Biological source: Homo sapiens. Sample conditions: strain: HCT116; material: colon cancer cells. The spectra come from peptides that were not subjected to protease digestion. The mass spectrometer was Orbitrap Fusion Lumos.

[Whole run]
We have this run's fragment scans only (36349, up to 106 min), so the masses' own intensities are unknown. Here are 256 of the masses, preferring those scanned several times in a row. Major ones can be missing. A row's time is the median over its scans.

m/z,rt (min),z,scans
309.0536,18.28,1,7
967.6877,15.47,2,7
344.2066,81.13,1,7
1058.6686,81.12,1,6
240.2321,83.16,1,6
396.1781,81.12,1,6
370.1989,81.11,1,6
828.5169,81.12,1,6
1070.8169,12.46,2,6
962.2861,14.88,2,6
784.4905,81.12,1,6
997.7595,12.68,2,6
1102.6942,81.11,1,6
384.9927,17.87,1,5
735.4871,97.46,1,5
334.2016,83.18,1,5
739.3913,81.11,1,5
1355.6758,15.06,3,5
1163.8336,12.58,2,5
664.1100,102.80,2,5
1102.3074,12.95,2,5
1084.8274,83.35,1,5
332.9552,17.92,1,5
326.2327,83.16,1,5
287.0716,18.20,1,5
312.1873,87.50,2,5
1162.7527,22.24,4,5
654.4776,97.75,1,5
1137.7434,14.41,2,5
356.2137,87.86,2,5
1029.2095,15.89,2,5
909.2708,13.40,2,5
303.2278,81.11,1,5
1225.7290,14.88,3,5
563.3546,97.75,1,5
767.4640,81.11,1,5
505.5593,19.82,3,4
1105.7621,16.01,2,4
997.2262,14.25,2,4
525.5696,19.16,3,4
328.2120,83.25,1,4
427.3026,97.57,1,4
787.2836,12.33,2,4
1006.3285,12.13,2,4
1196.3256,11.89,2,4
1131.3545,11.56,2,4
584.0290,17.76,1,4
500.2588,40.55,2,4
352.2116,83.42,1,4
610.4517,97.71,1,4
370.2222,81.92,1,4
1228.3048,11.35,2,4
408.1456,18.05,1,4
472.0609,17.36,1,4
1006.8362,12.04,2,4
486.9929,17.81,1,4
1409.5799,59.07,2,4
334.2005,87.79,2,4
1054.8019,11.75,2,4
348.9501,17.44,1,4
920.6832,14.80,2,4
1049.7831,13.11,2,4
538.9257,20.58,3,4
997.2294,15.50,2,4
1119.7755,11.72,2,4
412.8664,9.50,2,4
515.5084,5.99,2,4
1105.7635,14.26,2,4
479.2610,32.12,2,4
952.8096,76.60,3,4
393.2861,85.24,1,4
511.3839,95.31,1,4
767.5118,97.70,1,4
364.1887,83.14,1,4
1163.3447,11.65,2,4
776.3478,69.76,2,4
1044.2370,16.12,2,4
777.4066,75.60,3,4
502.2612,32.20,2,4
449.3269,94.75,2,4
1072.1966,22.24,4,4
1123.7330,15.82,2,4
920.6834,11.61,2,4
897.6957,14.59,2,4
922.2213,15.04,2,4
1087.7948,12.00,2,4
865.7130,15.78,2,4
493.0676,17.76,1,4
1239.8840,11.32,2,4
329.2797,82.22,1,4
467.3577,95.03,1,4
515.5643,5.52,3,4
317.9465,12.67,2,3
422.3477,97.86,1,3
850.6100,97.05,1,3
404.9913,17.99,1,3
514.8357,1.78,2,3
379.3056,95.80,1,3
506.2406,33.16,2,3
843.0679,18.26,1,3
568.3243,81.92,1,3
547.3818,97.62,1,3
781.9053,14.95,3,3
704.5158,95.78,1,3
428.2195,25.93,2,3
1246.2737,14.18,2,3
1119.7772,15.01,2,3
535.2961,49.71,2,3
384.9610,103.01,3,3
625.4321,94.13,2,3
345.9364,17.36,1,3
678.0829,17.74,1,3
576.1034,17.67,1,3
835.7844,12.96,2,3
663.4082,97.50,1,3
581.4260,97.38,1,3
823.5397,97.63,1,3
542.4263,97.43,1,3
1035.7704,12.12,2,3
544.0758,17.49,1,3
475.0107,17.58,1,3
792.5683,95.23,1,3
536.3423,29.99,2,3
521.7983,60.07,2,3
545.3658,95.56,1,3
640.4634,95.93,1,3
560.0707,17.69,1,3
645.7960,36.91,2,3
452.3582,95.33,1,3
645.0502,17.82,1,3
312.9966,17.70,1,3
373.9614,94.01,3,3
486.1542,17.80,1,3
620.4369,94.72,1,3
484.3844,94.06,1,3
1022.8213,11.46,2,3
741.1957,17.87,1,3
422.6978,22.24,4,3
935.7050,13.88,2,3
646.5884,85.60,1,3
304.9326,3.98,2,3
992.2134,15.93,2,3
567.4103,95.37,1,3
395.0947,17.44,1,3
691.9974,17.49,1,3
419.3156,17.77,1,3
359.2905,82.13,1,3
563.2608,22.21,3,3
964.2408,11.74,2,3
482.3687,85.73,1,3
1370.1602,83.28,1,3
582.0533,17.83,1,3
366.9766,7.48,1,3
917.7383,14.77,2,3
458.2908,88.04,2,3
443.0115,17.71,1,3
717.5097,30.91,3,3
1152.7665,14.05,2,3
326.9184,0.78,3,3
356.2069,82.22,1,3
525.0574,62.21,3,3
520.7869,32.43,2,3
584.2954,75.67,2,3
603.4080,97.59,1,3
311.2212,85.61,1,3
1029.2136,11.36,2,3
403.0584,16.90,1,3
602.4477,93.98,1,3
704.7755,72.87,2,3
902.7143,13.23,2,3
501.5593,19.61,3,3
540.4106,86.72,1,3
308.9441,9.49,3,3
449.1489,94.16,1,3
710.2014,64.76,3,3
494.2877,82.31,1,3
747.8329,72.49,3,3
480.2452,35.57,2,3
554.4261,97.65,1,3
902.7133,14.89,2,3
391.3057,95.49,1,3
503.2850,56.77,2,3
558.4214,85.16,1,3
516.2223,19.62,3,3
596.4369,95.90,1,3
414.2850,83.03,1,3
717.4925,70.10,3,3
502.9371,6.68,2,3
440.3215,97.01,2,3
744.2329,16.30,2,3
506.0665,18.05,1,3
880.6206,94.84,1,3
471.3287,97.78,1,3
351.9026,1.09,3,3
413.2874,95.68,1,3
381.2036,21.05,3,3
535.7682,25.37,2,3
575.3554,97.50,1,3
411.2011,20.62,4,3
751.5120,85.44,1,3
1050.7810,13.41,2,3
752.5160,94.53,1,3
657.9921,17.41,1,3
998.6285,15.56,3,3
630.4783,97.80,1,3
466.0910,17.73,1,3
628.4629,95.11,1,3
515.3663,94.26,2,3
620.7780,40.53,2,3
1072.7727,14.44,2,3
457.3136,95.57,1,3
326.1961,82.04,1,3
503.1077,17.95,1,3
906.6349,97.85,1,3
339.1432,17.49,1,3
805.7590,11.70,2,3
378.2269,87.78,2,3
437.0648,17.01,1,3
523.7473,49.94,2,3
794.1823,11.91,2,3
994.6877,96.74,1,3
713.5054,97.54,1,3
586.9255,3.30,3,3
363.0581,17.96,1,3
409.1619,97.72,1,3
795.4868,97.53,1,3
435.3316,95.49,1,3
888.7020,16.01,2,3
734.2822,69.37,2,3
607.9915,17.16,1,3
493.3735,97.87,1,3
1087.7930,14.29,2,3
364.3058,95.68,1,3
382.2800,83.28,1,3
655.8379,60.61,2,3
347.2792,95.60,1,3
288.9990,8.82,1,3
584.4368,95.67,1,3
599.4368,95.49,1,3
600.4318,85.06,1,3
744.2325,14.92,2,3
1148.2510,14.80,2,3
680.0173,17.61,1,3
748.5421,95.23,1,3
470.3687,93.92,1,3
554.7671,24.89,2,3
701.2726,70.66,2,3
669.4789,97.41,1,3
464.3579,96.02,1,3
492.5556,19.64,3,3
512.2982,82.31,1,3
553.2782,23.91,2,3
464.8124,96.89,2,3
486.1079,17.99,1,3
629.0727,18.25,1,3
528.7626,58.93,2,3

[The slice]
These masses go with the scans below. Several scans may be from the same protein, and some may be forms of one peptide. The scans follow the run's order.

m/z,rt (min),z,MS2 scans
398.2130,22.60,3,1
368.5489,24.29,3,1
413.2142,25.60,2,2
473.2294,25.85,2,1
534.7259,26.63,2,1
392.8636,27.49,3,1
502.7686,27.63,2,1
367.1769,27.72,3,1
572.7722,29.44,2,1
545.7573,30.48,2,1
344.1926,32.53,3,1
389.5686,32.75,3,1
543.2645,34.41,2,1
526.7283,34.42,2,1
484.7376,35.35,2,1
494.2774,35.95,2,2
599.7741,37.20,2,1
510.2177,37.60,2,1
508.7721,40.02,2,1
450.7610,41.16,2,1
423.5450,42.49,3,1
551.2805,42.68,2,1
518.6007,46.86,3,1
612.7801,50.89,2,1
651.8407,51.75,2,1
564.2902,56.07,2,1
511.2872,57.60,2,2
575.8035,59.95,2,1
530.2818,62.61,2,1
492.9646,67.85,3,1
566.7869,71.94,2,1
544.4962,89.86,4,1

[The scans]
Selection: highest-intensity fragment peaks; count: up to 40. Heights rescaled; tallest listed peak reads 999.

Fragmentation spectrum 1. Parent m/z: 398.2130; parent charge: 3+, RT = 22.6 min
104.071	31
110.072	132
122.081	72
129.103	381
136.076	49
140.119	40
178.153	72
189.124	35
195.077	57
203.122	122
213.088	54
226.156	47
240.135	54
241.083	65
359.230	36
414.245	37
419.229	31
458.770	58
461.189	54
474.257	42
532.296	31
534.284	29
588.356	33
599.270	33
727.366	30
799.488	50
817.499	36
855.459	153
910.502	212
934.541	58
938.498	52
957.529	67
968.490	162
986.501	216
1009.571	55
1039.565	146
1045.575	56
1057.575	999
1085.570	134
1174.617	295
Putative peptide: EEEKTKKMVA 0.90
Source protein: Nucleolar and coiled-body phosphoprotein 1 (NOLC1, Q14978)
Assigned peaks: y2 at 189.124 | b2-H2O at 241.083 | y8-H2O++ at 458.770 | y9++ at 532.296 | b5-H2O at 599.270 | b6-H2O at 727.366 | b7-H2O at 855.459 | y8 at 934.541 | b8-H2O at 986.501 | y9-H2O at 1045.575 | b9-H2O at 1085.570

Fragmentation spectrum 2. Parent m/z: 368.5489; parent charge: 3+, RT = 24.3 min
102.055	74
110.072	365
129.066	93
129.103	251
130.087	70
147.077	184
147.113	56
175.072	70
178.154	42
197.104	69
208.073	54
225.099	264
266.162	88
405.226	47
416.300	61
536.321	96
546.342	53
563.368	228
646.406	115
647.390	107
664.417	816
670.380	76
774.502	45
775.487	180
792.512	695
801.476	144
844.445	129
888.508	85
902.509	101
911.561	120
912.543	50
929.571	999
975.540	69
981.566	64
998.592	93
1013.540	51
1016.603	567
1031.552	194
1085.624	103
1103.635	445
Putative peptide: SSHKTFRIK 0.99
Source protein: Large ribosomal subunit protein eL39 (RPL39, P62891)
Assigned peaks: H immonium at 110.072 | y1-H2O at 129.103 | y1-NH3 at 130.087 | a2 at 147.077 | y1 at 147.113 | b2 at 175.072 | internal SH-CO at 197.104 | internal SH at 225.099 | internal HK at 266.162 | internal TFR at 405.226 | y3 at 416.300 | y4-NH3 at 546.342 | y4 at 563.368 | y5-H2O at 646.406 | y5-NH3 at 647.390 | y5 at 664.417 | y6-H2O at 774.502 | y6-NH3 at 775.487 | y6 at 792.512 | b7 at 844.445 | y7-H2O at 911.561 | y7-NH3 at 912.543 | y7 at 929.571 | y8-H2O at 998.592 | y8 at 1016.603 | parent at 1103.635

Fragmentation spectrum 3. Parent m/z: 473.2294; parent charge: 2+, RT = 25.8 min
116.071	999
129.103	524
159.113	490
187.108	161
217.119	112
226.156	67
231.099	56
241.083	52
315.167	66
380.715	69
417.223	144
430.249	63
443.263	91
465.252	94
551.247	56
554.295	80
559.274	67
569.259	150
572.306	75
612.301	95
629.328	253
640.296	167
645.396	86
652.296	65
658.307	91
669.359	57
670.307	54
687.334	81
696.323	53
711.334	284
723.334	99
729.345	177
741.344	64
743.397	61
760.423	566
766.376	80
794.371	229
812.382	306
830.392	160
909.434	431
Putative peptide: KEEETAAAP 0.85; EEEKAAATP 0.10
Source protein: Nuclear receptor corepressor 2 (NCOR2, Q9Y618)
Assigned peaks (best match): y1 at 116.071 | y2 at 187.108 | internal TAAA at 315.167 | y6 at 559.274 | b6-H2O at 670.307 | b7-H2O at 741.344 | b8-H2O at 812.382 | b8 at 830.392

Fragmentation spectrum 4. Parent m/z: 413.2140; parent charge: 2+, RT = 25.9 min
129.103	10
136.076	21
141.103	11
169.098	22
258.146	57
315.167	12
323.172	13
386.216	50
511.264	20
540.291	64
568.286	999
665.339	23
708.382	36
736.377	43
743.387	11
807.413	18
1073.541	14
Putative peptide: REGAPGPAA 0.90; HKGTSGPAA 0.05
Source protein: Krueppel-like factor 2 (KLF2, Q9Y5W3)
Assigned peaks (best match): internal AP-CO at 141.103 | internal AP at 169.098 | y3 at 258.146 | y4 at 315.167 | internal APGP at 323.172 | b5 at 511.264 | a6 at 540.291 | b6 at 568.286 | b7 at 665.339 | a8 at 708.382 | b8 at 736.377

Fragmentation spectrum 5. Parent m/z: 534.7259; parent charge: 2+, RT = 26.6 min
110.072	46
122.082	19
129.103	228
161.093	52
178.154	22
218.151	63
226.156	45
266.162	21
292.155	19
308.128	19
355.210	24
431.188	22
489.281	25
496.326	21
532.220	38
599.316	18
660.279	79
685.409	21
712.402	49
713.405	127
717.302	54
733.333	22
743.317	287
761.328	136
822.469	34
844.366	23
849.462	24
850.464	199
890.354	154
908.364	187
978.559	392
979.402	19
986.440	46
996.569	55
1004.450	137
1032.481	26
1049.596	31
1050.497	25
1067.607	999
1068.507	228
Putative peptide: REMDQTM[+15.9949]AA 0.99
Source protein: UMP-CMP kinase (CMPK1, P30085)
Assigned peaks: y2 at 161.093 | y3 at 308.128 | b4 at 532.220 | b5 at 660.279 | a6 at 733.333 | b6-H2O at 743.317 | b6 at 761.328 | b7-CH4SO at 844.366 | b7-H2O at 890.354 | b7 at 908.364 | b8 at 979.402

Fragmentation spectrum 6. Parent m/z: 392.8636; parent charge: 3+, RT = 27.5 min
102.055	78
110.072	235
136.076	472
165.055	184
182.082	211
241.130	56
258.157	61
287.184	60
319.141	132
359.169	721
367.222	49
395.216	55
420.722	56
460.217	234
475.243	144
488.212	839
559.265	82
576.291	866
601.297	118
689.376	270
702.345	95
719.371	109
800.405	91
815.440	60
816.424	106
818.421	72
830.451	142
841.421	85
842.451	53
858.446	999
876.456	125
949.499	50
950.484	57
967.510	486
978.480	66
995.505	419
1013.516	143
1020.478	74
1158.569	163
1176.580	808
Putative peptide: RSDELTRHY 0.99
Source protein: Krueppel-like factor 2 (KLF2, Q9Y5W3) (or a close relative)
Assigned peaks: E immonium at 102.055 | H immonium at 110.072 | Y immonium at 136.076 | y1 at 182.082 | internal TR at 258.157 | y2 at 319.141 | b3 at 359.169 | internal TRH at 395.216 | b7-H2O++ at 420.722 | a4 at 460.217 | y3 at 475.243 | b4 at 488.212 | y4-NH3 at 559.265 | y4 at 576.291 | b5 at 601.297 | y5 at 689.376 | b6 at 702.345 | y6-H2O at 800.405 | y6 at 818.421 | a7 at 830.451 | b7-NH3 at 841.421 | b7 at 858.446 | a8 at 967.510 | b8-NH3 at 978.480 | b8 at 995.505 | y8 at 1020.478 | parent at 1176.580

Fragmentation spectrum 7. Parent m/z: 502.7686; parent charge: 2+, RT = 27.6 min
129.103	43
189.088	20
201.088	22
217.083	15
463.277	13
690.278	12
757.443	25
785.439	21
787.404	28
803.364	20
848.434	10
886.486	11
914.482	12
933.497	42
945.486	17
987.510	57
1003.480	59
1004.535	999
Putative peptide: REMIARSAA 0.60
Source protein: Mitochondrial carrier homolog 2 (MTCH2, Q9Y6C9), if the peptide is right
Assigned peaks: y8 at 848.434 | parent at 1004.535

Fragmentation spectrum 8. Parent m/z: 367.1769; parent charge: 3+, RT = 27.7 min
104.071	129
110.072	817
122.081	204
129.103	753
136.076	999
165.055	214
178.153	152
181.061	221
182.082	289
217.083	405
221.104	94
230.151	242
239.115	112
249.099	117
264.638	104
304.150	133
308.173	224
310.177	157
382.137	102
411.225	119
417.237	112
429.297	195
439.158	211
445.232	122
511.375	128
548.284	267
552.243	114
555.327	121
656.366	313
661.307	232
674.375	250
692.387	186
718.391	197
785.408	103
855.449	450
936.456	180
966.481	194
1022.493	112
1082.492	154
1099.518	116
Putative peptide: DEHGLHTKY 0.99
Source protein: E3 ubiquitin ligase TRAF3IP2 (TRAF3IP2, O43734)
Assigned peaks: H immonium at 110.072 | Y immonium at 136.076 | y1 at 182.082 | a2 at 217.083 | internal HT-H2O at 221.104 | internal TK at 230.151 | internal HT at 239.115 | internal HGL at 308.173 | y2 at 310.177 | b3 at 382.137 | y3 at 411.225 | b4 at 439.158 | internal HGLH at 445.232 | y4 at 548.284 | b5 at 552.243 | y6 at 718.391 | y7 at 855.449 | y8-H2O at 966.481 | parent at 1099.518

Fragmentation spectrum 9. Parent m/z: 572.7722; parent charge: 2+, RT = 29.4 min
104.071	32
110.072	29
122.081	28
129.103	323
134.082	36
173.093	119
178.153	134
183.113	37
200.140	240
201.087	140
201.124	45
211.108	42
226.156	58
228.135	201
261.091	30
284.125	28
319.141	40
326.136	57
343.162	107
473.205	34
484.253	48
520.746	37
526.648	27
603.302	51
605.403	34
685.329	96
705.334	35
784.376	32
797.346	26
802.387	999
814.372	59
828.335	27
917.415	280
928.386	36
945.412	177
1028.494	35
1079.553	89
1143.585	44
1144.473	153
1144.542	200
Putative peptide: NLDPGNSKHY 0.90
Source protein: Protein FAM83B (FAM83B, Q5T0W9)
Assigned peaks: H immonium at 110.072 | a2 at 200.140 | b2-NH3 at 211.108 | b2 at 228.135 | y2 at 319.141 | b3-NH3 at 326.136 | b3 at 343.162 | internal PGNSK at 484.253 | y6 at 705.334 | y7-H2O at 784.376 | y7 at 802.387 | y8 at 917.415 | parent at 1144.542

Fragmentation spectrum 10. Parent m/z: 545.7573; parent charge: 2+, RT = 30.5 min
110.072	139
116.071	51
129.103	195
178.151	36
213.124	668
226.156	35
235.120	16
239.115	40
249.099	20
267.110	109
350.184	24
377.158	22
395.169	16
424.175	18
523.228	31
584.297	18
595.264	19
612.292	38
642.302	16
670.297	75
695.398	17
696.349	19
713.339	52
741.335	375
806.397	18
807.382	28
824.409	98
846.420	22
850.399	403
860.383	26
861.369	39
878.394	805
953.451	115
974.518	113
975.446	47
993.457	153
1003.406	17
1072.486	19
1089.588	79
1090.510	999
Putative peptide: HEQQFAHPP 0.99
Source protein: Suppressor of SWI4 1 homolog (PPAN, Q9NQ55)
Assigned peaks: H immonium at 110.072 | y1 at 116.071 | y2 at 213.124 | internal HP at 235.120 | a2 at 239.115 | b2-H2O at 249.099 | b2 at 267.110 | y3 at 350.184 | b3-H2O at 377.158 | b3 at 395.169 | b4 at 523.228 | a5 at 642.302 | b5 at 670.297 | y6 at 696.349 | a6 at 713.339 | b6 at 741.335 | y7-NH3 at 807.382 | y7 at 824.409 | a7 at 850.399 | b7-H2O at 860.383 | b7-NH3 at 861.369 | b7 at 878.394 | y8 at 953.451 | b8 at 975.446 | parent at 1090.510

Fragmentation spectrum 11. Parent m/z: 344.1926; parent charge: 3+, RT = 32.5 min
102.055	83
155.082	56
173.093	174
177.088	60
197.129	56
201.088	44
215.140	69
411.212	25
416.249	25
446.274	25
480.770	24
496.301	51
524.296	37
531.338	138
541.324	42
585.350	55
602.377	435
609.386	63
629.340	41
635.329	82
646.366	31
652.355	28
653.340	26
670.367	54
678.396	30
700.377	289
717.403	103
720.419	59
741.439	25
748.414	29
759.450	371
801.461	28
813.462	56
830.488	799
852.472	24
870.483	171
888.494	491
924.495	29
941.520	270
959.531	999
Putative peptide: AEIDRRISA 0.99
Source protein: MAP3K12-binding inhibitory protein 1 (MBIP, Q9NS73)
Assigned peaks: E immonium at 102.055 | a2 at 173.093 | y2 at 177.088 | b2 at 201.088 | y4 at 446.274 | internal IDRR at 541.324 | y5-NH3 at 585.350 | y5 at 602.377 | y6-NH3 at 700.377 | y6 at 717.403 | y7-NH3 at 813.462 | y7 at 830.488 | b8-NH3 at 924.495 | b8 at 941.520 | y8 at 959.531

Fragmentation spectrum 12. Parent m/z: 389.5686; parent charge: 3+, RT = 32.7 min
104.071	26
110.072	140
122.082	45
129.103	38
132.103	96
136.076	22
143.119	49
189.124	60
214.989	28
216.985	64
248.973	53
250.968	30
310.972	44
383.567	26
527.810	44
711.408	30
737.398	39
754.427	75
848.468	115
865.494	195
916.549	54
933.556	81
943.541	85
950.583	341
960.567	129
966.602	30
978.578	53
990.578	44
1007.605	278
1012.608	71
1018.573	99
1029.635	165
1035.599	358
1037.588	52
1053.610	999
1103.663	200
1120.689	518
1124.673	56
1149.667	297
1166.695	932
Putative peptide: HWRRTKLGL 0.99
Source protein: Large ribosomal subunit protein eL39 (RPL39, P62891) (or a close relative)
Assigned peaks: H immonium at 110.072 | y1 at 132.103 | y2 at 189.124 | parent-H2O+++ at 383.567 | b5 at 737.398 | b6-NH3 at 848.468 | b6 at 865.494 | a7 at 950.583 | b7-H2O at 960.567 | b7 at 978.578 | a8 at 1007.605 | y8-NH3 at 1012.608 | b8-NH3 at 1018.573 | y8 at 1029.635 | b8 at 1035.599 | parent at 1166.695

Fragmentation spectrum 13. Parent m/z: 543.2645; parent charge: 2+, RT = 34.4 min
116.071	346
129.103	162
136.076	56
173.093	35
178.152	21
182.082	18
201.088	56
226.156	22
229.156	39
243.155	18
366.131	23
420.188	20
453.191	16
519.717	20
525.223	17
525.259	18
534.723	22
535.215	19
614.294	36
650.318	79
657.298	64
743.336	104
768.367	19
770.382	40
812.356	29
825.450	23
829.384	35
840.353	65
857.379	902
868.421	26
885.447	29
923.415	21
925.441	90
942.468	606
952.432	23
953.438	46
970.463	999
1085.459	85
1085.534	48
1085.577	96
Putative peptide: AEERQENLP 0.99
Source protein: N-terminal Xaa-Pro-Lys N-methyltransferase 1 (NTMT1, Q9BV86)
Assigned peaks: y1 at 116.071 | a2 at 173.093 | b2 at 201.088 | y2 at 229.156 | b7-H2O++ at 420.188 | b5 at 614.294 | b6 at 743.336 | a7 at 829.384 | b7-NH3 at 840.353 | b7 at 857.379 | y7-NH3 at 868.421 | y7 at 885.447 | a8 at 942.468 | b8-NH3 at 953.438 | b8 at 970.463 | parent at 1085.534

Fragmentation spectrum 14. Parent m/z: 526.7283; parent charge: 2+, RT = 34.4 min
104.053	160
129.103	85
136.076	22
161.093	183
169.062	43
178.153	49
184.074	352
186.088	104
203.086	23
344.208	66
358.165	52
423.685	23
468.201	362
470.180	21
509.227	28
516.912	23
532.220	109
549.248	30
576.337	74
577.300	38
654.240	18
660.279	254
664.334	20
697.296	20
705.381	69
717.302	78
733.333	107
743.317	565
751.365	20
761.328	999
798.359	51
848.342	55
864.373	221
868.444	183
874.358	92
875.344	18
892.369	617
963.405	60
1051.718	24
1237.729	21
Relative to scan 5, the neutral mass is about 16.00 Da lighter. Shared peaks include that scan's b4, b5, b6 and y2. Moved by the same mass: that scan's b7 to 892.369, b8 to 963.405.
Putative peptide: REMDQTMAA 0.99
Source protein: UMP-CMP kinase (CMPK1, P30085)
Assigned peaks: M immonium at 104.053 | y2 at 161.093 | internal MA at 203.086 | b4 at 532.220 | b5 at 660.279 | a6 at 733.333 | b6-H2O at 743.317 | b6 at 761.328 | a7 at 864.373 | b7-H2O at 874.358 | b7-NH3 at 875.344 | b7 at 892.369 | b8 at 963.405

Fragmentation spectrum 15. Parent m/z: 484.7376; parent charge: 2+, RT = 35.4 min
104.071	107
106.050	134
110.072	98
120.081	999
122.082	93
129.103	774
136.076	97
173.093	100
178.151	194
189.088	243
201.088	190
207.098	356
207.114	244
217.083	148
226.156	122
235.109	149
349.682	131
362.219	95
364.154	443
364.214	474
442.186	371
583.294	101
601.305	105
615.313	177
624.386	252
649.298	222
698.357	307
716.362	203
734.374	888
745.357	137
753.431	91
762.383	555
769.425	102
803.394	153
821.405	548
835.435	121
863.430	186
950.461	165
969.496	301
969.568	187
Putative peptide: FSDKNGLTS 0.90
Source protein: Galanin peptides (GAL, P22466)
Assigned peaks: y1 at 106.050 | F immonium at 120.081 | y2-H2O at 189.088 | y2 at 207.098 | a2 at 207.114 | b2 at 235.109 | b6 at 649.298 | y7-H2O at 716.362 | y7 at 734.374 | b7-NH3 at 745.357 | b7 at 762.383 | y8-H2O at 803.394 | y8 at 821.405 | a8 at 835.435 | b8 at 863.430

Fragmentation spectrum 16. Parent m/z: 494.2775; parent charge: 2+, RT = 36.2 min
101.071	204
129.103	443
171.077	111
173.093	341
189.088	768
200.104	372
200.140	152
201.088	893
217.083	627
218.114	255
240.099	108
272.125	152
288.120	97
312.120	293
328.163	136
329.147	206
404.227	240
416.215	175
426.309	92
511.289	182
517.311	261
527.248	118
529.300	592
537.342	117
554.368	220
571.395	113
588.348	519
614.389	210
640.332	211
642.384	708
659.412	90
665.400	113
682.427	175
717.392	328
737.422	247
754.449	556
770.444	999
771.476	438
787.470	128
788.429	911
Putative peptide: SEAKIIQQA 0.99
Source protein: Acetyl-CoA carboxylase 1 (ACACA, Q13085) (or a close relative)
Assigned peaks: Q immonium at 101.071 | a2 at 189.088 | y2-H2O at 200.104 | internal AK at 200.140 | y2-NH3 at 201.088 | b2 at 217.083 | y2 at 218.114 | b3 at 288.120 | y3-H2O at 328.163 | y3-NH3 at 329.147 | b4 at 416.215 | internal AKII at 426.309 | b5-H2O at 511.289 | b5 at 529.300 | a6 at 614.389 | b6 at 642.384 | y7-NH3 at 754.449 | b7 at 770.444 | y7 at 771.476
Probably co-isolated: AEAEALARSA (2+, m/z 494.76): b3 at 272.125 | y4 at 404.227 | y5 at 517.311 | y6 at 588.348 | y7 at 717.392 | y8 at 788.429

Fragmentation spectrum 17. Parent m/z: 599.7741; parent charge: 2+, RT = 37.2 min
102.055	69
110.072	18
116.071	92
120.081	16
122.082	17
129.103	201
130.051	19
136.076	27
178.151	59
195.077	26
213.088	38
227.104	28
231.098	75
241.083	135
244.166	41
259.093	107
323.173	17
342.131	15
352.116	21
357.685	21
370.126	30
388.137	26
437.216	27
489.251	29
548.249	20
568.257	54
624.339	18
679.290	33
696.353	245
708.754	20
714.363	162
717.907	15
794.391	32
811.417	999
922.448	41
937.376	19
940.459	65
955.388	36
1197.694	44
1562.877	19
Putative peptide: EEEPPQNMKP 0.99
Source protein: Eukaryotic translation initiation factor 2A (EIF2A, Q9BY44)
Assigned peaks: a1 at 102.055 | y1 at 116.071 | internal EP at 227.104 | a2 at 231.098 | b2-H2O at 241.083 | y2 at 244.166 | b2 at 259.093 | internal PPQ at 323.173 | y6++ at 357.685 | b3-H2O at 370.126 | b3 at 388.137 | internal PPQN at 437.216 | y4 at 489.251 | internal PPQNM at 568.257 | internal PPQNMK at 696.353 | y6 at 714.363 | y7-NH3 at 794.391 | y7 at 811.417 | y8-H2O at 922.448 | b8-H2O at 937.376 | y8 at 940.459 | b8 at 955.388

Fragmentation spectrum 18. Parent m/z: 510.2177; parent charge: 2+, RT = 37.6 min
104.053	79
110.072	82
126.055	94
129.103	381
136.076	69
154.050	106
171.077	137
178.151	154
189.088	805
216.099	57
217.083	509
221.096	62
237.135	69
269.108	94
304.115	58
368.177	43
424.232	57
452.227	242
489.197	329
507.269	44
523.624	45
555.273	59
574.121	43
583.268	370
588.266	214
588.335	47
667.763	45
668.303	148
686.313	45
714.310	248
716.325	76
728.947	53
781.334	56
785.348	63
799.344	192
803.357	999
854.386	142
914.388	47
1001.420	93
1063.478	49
Putative peptide: SESQVHMMA 0.99
Source protein: A-kinase anchor protein 12 (AKAP12, Q02952)
Assigned peaks: M immonium at 104.053 | H immonium at 110.072 | a2 at 189.088 | internal SQ at 216.099 | b2 at 217.083 | y2 at 221.096 | internal VH at 237.135 | internal HM at 269.108 | b3 at 304.115 | internal VHM at 368.177 | internal SQVH at 452.227 | y4 at 489.197 | y5 at 588.266 | b6 at 668.303 | y6 at 716.325 | b7-H2O at 781.334 | y7-H2O at 785.348 | b7 at 799.344 | y7 at 803.357 | y8-H2O at 914.388

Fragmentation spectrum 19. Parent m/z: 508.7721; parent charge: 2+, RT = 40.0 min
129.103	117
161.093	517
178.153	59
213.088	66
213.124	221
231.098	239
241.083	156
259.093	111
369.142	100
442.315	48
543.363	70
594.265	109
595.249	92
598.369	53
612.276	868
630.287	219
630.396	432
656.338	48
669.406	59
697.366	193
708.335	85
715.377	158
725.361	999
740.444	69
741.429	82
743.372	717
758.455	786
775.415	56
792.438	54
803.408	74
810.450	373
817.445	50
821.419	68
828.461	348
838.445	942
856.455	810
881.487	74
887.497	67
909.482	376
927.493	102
Putative peptide: EEQSRLIAA 0.99
Source protein: DCC-interacting protein 13-alpha (APPL1, Q9UKG1)
Assigned peaks: y2 at 161.093 | a2 at 231.098 | b2-H2O at 241.083 | b2 at 259.093 | b3-H2O at 369.142 | y5 at 543.363 | b5-H2O at 612.276 | b5 at 630.287 | y6 at 630.396 | a6 at 715.377 | b6-H2O at 725.361 | y7-H2O at 740.444 | y7-NH3 at 741.429 | b6 at 743.372 | y7 at 758.455 | a7 at 828.461 | b7-H2O at 838.445 | b7 at 856.455 | y8 at 887.497 | b8-H2O at 909.482 | b8 at 927.493

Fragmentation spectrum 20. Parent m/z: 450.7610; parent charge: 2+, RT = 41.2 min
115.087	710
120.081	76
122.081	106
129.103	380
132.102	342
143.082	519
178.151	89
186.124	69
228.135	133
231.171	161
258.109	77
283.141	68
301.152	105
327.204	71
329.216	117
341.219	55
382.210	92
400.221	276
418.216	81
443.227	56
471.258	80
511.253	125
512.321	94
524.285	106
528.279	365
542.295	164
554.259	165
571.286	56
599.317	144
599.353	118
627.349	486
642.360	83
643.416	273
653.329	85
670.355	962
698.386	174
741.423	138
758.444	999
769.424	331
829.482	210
Putative peptide: AADGKVQVL 0.99
Source protein: Complement factor D (CFD, P00746)
Assigned peaks: a2 at 115.087 | y1 at 132.102 | b2 at 143.082 | internal GK at 186.124 | internal VQ at 228.135 | y2 at 231.171 | b3 at 258.109 | internal DGK at 301.152 | internal VQV at 327.204 | y3-H2O at 341.219 | internal DGKV at 400.221 | b5 at 443.227 | b6-H2O at 524.285 | b6 at 542.295 | a7 at 642.360 | y6 at 643.416 | b7-NH3 at 653.329 | b7 at 670.355 | y7-NH3 at 741.423 | y7 at 758.444 | b8 at 769.424 | y8 at 829.482

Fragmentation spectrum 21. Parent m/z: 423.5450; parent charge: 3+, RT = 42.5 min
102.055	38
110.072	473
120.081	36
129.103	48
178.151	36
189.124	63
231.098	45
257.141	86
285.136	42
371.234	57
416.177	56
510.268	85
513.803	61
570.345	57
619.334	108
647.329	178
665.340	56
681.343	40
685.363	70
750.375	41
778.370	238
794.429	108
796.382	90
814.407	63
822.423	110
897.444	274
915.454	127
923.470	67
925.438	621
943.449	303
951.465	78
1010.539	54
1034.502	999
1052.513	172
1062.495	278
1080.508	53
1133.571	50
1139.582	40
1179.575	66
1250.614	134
Putative peptide: EEIRHMFHVA 0.99
Source protein: Acetyl-CoA carboxylase 1 (ACACA, Q13085)
Assigned peaks: a1 at 102.055 | H immonium at 110.072 | F immonium at 120.081 | y2 at 189.124 | a2 at 231.098 | internal FH-CO at 257.141 | internal FH at 285.136 | internal HMF at 416.177 | b4-H2O at 510.268 | b5-H2O at 647.329 | b5 at 665.340 | b6-H2O at 778.370 | b6 at 796.382 | a7 at 915.454 | b7-H2O at 925.438 | b7 at 943.449 | y8 at 1010.539 | a8 at 1052.513 | b8-H2O at 1062.495 | b8 at 1080.508 | y9 at 1139.582 | b9 at 1179.575

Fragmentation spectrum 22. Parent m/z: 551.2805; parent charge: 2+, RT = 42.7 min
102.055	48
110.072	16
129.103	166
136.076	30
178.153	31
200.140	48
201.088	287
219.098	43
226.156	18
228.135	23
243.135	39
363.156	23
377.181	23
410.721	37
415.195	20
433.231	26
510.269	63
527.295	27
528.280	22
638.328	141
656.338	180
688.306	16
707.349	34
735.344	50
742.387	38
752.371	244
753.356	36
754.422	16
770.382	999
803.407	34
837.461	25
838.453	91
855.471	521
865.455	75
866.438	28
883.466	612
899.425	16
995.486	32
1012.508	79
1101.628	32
Putative peptide: EERLQNIEA 0.99
Source protein: MAP3K12-binding inhibitory protein 1 (MBIP, Q9NS73)
Assigned peaks: a1 at 102.055 | internal NI-CO at 200.140 | y2-H2O at 201.088 | y2 at 219.098 | internal NI at 228.135 | internal IE at 243.135 | b6-NH3++ at 377.181 | b3 at 415.195 | b7-H2O++ at 433.231 | b4-H2O at 510.269 | internal ERLQ at 527.295 | b4 at 528.280 | b5-H2O at 638.328 | b5 at 656.338 | a6 at 742.387 | b6-H2O at 752.371 | b6-NH3 at 753.356 | b6 at 770.382 | a7 at 855.471 | b7-H2O at 865.455 | b7-NH3 at 866.438 | b7 at 883.466 | b8-NH3 at 995.486 | b8 at 1012.508

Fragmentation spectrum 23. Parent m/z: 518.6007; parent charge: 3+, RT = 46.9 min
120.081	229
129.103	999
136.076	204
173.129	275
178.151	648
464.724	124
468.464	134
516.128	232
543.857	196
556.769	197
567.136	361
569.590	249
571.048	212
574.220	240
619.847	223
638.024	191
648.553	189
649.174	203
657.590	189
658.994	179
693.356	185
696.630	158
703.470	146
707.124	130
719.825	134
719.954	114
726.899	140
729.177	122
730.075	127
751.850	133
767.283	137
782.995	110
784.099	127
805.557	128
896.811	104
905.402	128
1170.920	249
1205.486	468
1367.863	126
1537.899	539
Putative peptide: unknown

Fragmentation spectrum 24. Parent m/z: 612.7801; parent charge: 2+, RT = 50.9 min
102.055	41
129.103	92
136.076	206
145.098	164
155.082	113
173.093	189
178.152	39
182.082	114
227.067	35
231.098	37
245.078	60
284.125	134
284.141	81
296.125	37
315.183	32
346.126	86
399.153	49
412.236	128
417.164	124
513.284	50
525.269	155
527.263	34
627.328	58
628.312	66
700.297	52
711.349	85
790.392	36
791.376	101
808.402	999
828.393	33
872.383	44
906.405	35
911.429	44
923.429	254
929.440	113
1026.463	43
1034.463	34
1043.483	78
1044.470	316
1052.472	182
Putative peptide: ATEDPWKTNY 0.99
Source protein: S-formylglutathione hydrolase (ESD, P10768)
Assigned peaks: E immonium at 102.055 | Y immonium at 136.076 | a2 at 145.098 | b2-H2O at 155.082 | b2 at 173.093 | y1 at 182.082 | internal ED-H2O at 227.067 | internal TE at 231.098 | internal ED at 245.078 | b3-H2O at 284.125 | internal PW at 284.141 | y2 at 296.125 | internal WK at 315.183 | internal TED at 346.126 | b4-H2O at 399.153 | internal PWK at 412.236 | b4 at 417.164 | internal PWKT at 513.284 | y4 at 525.269 | internal DPWK at 527.263 | internal PWKTN at 627.328 | b6 at 700.297 | y5 at 711.349 | y6-H2O at 790.392 | y6-NH3 at 791.376 | y6 at 808.402 | b7 at 828.393 | y7-NH3 at 906.405 | b8-H2O at 911.429 | y7 at 923.429 | b8 at 929.440 | b9-NH3 at 1026.463 | y8-H2O at 1034.463 | b9 at 1043.483 | y8 at 1052.472

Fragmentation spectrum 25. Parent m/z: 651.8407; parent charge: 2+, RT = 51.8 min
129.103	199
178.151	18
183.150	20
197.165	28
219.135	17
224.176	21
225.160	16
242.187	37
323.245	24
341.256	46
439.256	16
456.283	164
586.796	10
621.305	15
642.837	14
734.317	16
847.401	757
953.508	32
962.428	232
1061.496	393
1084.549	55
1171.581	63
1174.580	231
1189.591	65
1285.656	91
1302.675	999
Putative peptide: KLVDPERDMSL 0.99
Source protein: Caprin-1 (CAPRIN1, Q14444)
Assigned peaks: y2 at 219.135 | b2-H2O at 224.176 | b2-NH3 at 225.160 | b2 at 242.187 | b3-H2O at 323.245 | b3 at 341.256 | b4-NH3 at 439.256 | b4 at 456.283 | y5 at 621.305 | parent-H2O++ at 642.837 | y7 at 847.401 | b8 at 953.508 | y8 at 962.428 | y9 at 1061.496 | b9 at 1084.549 | b10 at 1171.581 | y10 at 1174.580 | parent at 1302.675

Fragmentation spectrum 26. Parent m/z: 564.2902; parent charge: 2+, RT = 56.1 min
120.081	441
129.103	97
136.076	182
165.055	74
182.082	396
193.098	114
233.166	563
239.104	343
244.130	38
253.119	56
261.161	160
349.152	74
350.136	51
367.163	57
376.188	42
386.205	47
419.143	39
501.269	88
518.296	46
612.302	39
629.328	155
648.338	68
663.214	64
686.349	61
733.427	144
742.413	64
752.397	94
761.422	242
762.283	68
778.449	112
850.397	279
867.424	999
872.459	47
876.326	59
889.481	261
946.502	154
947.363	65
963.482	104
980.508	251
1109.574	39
Putative peptide: FLDKSGLQGY 0.99
Source protein: Phosphatidylinositol-binding clathrin assembly protein (PICALM, Q13492)
Assigned peaks: F immonium at 120.081 | Y immonium at 136.076 | y1 at 182.082 | a2 at 233.166 | y2 at 239.104 | internal DK at 244.130 | b2 at 261.161 | y3-H2O at 349.152 | y3-NH3 at 350.136 | y3 at 367.163 | b3 at 376.188 | internal SGLQ at 386.205 | b6 at 648.338 | a7 at 733.427 | y7 at 752.397 | b7 at 761.422 | y8-NH3 at 850.397 | y8 at 867.424 | b8-NH3 at 872.459 | b8 at 889.481 | b9 at 946.502 | y9-NH3 at 963.482 | y9 at 980.508

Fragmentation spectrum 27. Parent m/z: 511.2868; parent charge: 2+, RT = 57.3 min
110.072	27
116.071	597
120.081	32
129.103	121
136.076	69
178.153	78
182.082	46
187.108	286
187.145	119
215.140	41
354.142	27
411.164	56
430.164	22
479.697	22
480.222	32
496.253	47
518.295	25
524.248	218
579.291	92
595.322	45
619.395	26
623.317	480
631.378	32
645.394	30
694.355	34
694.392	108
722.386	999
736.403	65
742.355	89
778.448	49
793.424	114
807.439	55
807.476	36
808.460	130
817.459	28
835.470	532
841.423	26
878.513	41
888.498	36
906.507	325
Putative peptide: SEHGLVVIAP 0.99
Source protein: S-formylglutathione hydrolase (ESD, P10768)
Assigned peaks: H immonium at 110.072 | y1 at 116.071 | y2 at 187.108 | b3 at 354.142 | b4 at 411.164 | a5 at 496.253 | b5 at 524.248 | a6 at 595.322 | b6 at 623.317 | a7 at 694.392 | b7 at 722.386 | a8 at 807.476 | b8-H2O at 817.459 | b8 at 835.470 | a9 at 878.513 | b9-H2O at 888.498 | b9 at 906.507

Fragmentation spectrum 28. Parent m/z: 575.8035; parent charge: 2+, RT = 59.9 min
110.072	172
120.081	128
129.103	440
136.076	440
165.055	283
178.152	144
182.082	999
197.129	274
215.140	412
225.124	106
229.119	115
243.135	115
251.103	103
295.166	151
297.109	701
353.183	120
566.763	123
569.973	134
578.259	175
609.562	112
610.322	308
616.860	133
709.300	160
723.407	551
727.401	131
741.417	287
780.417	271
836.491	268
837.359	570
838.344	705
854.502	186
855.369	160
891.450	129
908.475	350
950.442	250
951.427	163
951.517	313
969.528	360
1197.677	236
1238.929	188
Putative peptide: EIQKELLDY 0.99
Source protein: Phosphoserine aminotransferase (PSAT1, Q9Y617)
Assigned peaks: Y immonium at 136.076 | y1 at 182.082 | a2 at 215.140 | b2-H2O at 225.124 | internal LD at 229.119 | b2 at 243.135 | y2 at 297.109 | b3-H2O at 353.183 | b5-H2O at 610.322 | b6-H2O at 723.407 | b6 at 741.417 | y6 at 780.417 | b7-H2O at 836.491 | b7 at 854.502 | y7-NH3 at 891.450 | y7 at 908.475 | b8-H2O at 951.517 | b8 at 969.528

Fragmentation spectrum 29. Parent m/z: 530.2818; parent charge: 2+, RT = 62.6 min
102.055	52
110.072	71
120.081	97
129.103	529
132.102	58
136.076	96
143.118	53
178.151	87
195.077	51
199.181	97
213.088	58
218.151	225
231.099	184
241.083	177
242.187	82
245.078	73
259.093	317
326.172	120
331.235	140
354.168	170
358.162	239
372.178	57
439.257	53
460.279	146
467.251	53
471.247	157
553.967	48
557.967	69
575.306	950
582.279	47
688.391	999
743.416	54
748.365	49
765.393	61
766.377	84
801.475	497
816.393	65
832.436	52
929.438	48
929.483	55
Putative peptide: EEIIDELKA 0.99
Source protein: NADH dehydrogenase [ubiquinone] flavoprotein 2, mitochondrial (NDUFV2, P19404)
Assigned peaks: a1 at 102.055 | y2 at 218.151 | a2 at 231.099 | b2-H2O at 241.083 | internal LK at 242.187 | internal DE at 245.078 | b2 at 259.093 | y3 at 331.235 | b3-H2O at 354.168 | internal IDE at 358.162 | b3 at 372.178 | y4 at 460.279 | b4-H2O at 467.251 | internal EIID at 471.247 | y5 at 575.306 | b5-H2O at 582.279 | y6 at 688.391 | y7 at 801.475

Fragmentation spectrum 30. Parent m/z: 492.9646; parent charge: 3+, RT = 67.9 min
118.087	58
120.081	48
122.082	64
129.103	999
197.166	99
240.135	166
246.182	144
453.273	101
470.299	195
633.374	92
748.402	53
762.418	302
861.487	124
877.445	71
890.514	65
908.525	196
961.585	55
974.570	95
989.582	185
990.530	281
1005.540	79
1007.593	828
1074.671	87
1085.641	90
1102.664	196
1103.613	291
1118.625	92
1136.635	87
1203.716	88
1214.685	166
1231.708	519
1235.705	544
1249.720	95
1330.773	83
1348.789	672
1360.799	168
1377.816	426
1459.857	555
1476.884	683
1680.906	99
Putative peptide: KLLDIRSYLEKV 0.99
Source protein: 26S proteasome non-ATPase regulatory subunit 7 (PSMD7, P51665)
Assigned peaks: y1 at 118.087 | y2 at 246.182 | b4-NH3 at 453.273 | b4 at 470.299 | a8 at 961.585 | b8 at 989.582 | y8 at 1007.593 | a9 at 1074.671 | b9-NH3 at 1085.641 | b9 at 1102.664 | a10 at 1203.716 | b10-NH3 at 1214.685 | b10 at 1231.708 | y10 at 1235.705 | y11-H2O at 1330.773 | y11 at 1348.789 | parent at 1476.884

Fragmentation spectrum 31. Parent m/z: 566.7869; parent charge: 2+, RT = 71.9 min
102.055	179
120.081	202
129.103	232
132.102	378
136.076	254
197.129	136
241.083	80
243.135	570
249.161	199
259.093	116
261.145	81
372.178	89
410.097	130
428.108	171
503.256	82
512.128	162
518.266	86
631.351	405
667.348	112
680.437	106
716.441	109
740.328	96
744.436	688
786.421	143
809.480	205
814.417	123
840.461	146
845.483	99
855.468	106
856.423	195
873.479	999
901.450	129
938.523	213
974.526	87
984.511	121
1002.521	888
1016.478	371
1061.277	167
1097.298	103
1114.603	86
Putative peptide: YLKDFFSNV 0.90
Source protein: Antiviral innate immune response receptor RIG-I (RIGI, O95786)
Assigned peaks: F immonium at 120.081 | Y immonium at 136.076 | a2 at 249.161 | b4-NH3 at 503.256 | b5 at 667.348 | a6 at 786.421 | b6 at 814.417 | y7 at 856.423 | b7 at 901.450

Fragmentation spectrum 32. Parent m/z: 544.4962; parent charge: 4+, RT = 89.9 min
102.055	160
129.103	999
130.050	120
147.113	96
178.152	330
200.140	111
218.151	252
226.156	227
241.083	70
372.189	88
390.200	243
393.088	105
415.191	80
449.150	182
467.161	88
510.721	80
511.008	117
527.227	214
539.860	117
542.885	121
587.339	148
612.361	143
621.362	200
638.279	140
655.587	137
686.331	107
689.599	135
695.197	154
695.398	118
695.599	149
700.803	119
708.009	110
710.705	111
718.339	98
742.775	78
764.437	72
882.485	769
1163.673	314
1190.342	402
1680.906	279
Putative peptide: unknown

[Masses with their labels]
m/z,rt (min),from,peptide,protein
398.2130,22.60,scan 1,EEEKTKKMVA,NOLC1
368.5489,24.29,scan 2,SSHKTFRIK,RPL39
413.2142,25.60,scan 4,REGAPGPAA,KLF2
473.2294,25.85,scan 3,KEEETAAAP,NCOR2
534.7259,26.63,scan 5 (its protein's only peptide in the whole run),REMDQTM[+15.9949]AA,CMPK1 (rests on one peptide)
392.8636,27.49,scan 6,RSDELTRHY,KLF2 (or a close relative)
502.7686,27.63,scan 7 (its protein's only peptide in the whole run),REMIARSAA (uncertain),"MTCH2, if the peptide is right (rests on one peptide)"
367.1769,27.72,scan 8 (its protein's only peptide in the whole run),DEHGLHTKY,TRAF3IP2 (rests on one peptide)
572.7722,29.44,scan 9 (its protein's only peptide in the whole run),NLDPGNSKHY,FAM83B (rests on one peptide)
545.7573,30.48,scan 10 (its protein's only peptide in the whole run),HEQQFAHPP,PPAN (rests on one peptide)
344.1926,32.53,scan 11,AEIDRRISA,MBIP
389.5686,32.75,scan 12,HWRRTKLGL,RPL39 (or a close relative)
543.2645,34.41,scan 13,AEERQENLP,NTMT1
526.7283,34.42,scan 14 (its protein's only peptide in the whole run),REMDQTMAA,CMPK1 (rests on one peptide)
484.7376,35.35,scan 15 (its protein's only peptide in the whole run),FSDKNGLTS,GAL (rests on one peptide)
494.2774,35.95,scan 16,SEAKIIQQA,ACACA (or a close relative)
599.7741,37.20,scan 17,EEEPPQNMKP,EIF2A
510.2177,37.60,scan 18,SESQVHMMA,AKAP12
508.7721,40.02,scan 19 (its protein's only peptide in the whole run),EEQSRLIAA,APPL1 (rests on one peptide)
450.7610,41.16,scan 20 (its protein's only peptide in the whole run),AADGKVQVL,CFD (rests on one peptide)
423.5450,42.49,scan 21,EEIRHMFHVA,ACACA
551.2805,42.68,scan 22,EERLQNIEA,MBIP
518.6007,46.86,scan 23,no label,-
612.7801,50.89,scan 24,ATEDPWKTNY,ESD
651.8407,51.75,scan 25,KLVDPERDMSL,CAPRIN1
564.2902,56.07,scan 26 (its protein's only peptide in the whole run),FLDKSGLQGY,PICALM (rests on one peptide)
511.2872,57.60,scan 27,SEHGLVVIAP,ESD
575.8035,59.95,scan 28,EIQKELLDY,PSAT1
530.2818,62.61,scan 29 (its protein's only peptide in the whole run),EEIIDELKA,NDUFV2 (rests on one peptide)
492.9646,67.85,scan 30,KLLDIRSYLEKV,PSMD7
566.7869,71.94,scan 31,YLKDFFSNV,RIGI
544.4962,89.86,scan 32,no label,-

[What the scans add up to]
- Scans 2 and 12: 2 peptides of Large ribosomal subunit protein eL39 (RPL39, P62891). These scans cover residues 2-10 and 43-51 of its 51 residues. 1 of the peptides could also come from a close relative.
- Scans 4 and 6: 2 peptides of Krueppel-like factor 2 (KLF2, Q9Y5W3). These scans cover residues 149-157 and 315-323 of its 355 residues. 1 of the peptides could also come from a close relative.
- Scans 11 and 22: 2 peptides of MAP3K12-binding inhibitory protein 1 (MBIP, Q9NS73). These scans cover residues 157-165 and 249-257 of its 344 residues.
- Scans 16 and 21: 2 peptides of Acetyl-CoA carboxylase 1 (ACACA, Q13085). These scans cover residues 1728-1737 and 2006-2014 of its 2346 residues. 1 of the peptides could also come from a close relative.
- Scans 24 and 27: 2 peptides of S-formylglutathione hydrolase (ESD, P10768). These scans cover residues 72-81 and 109-118 of its 282 residues.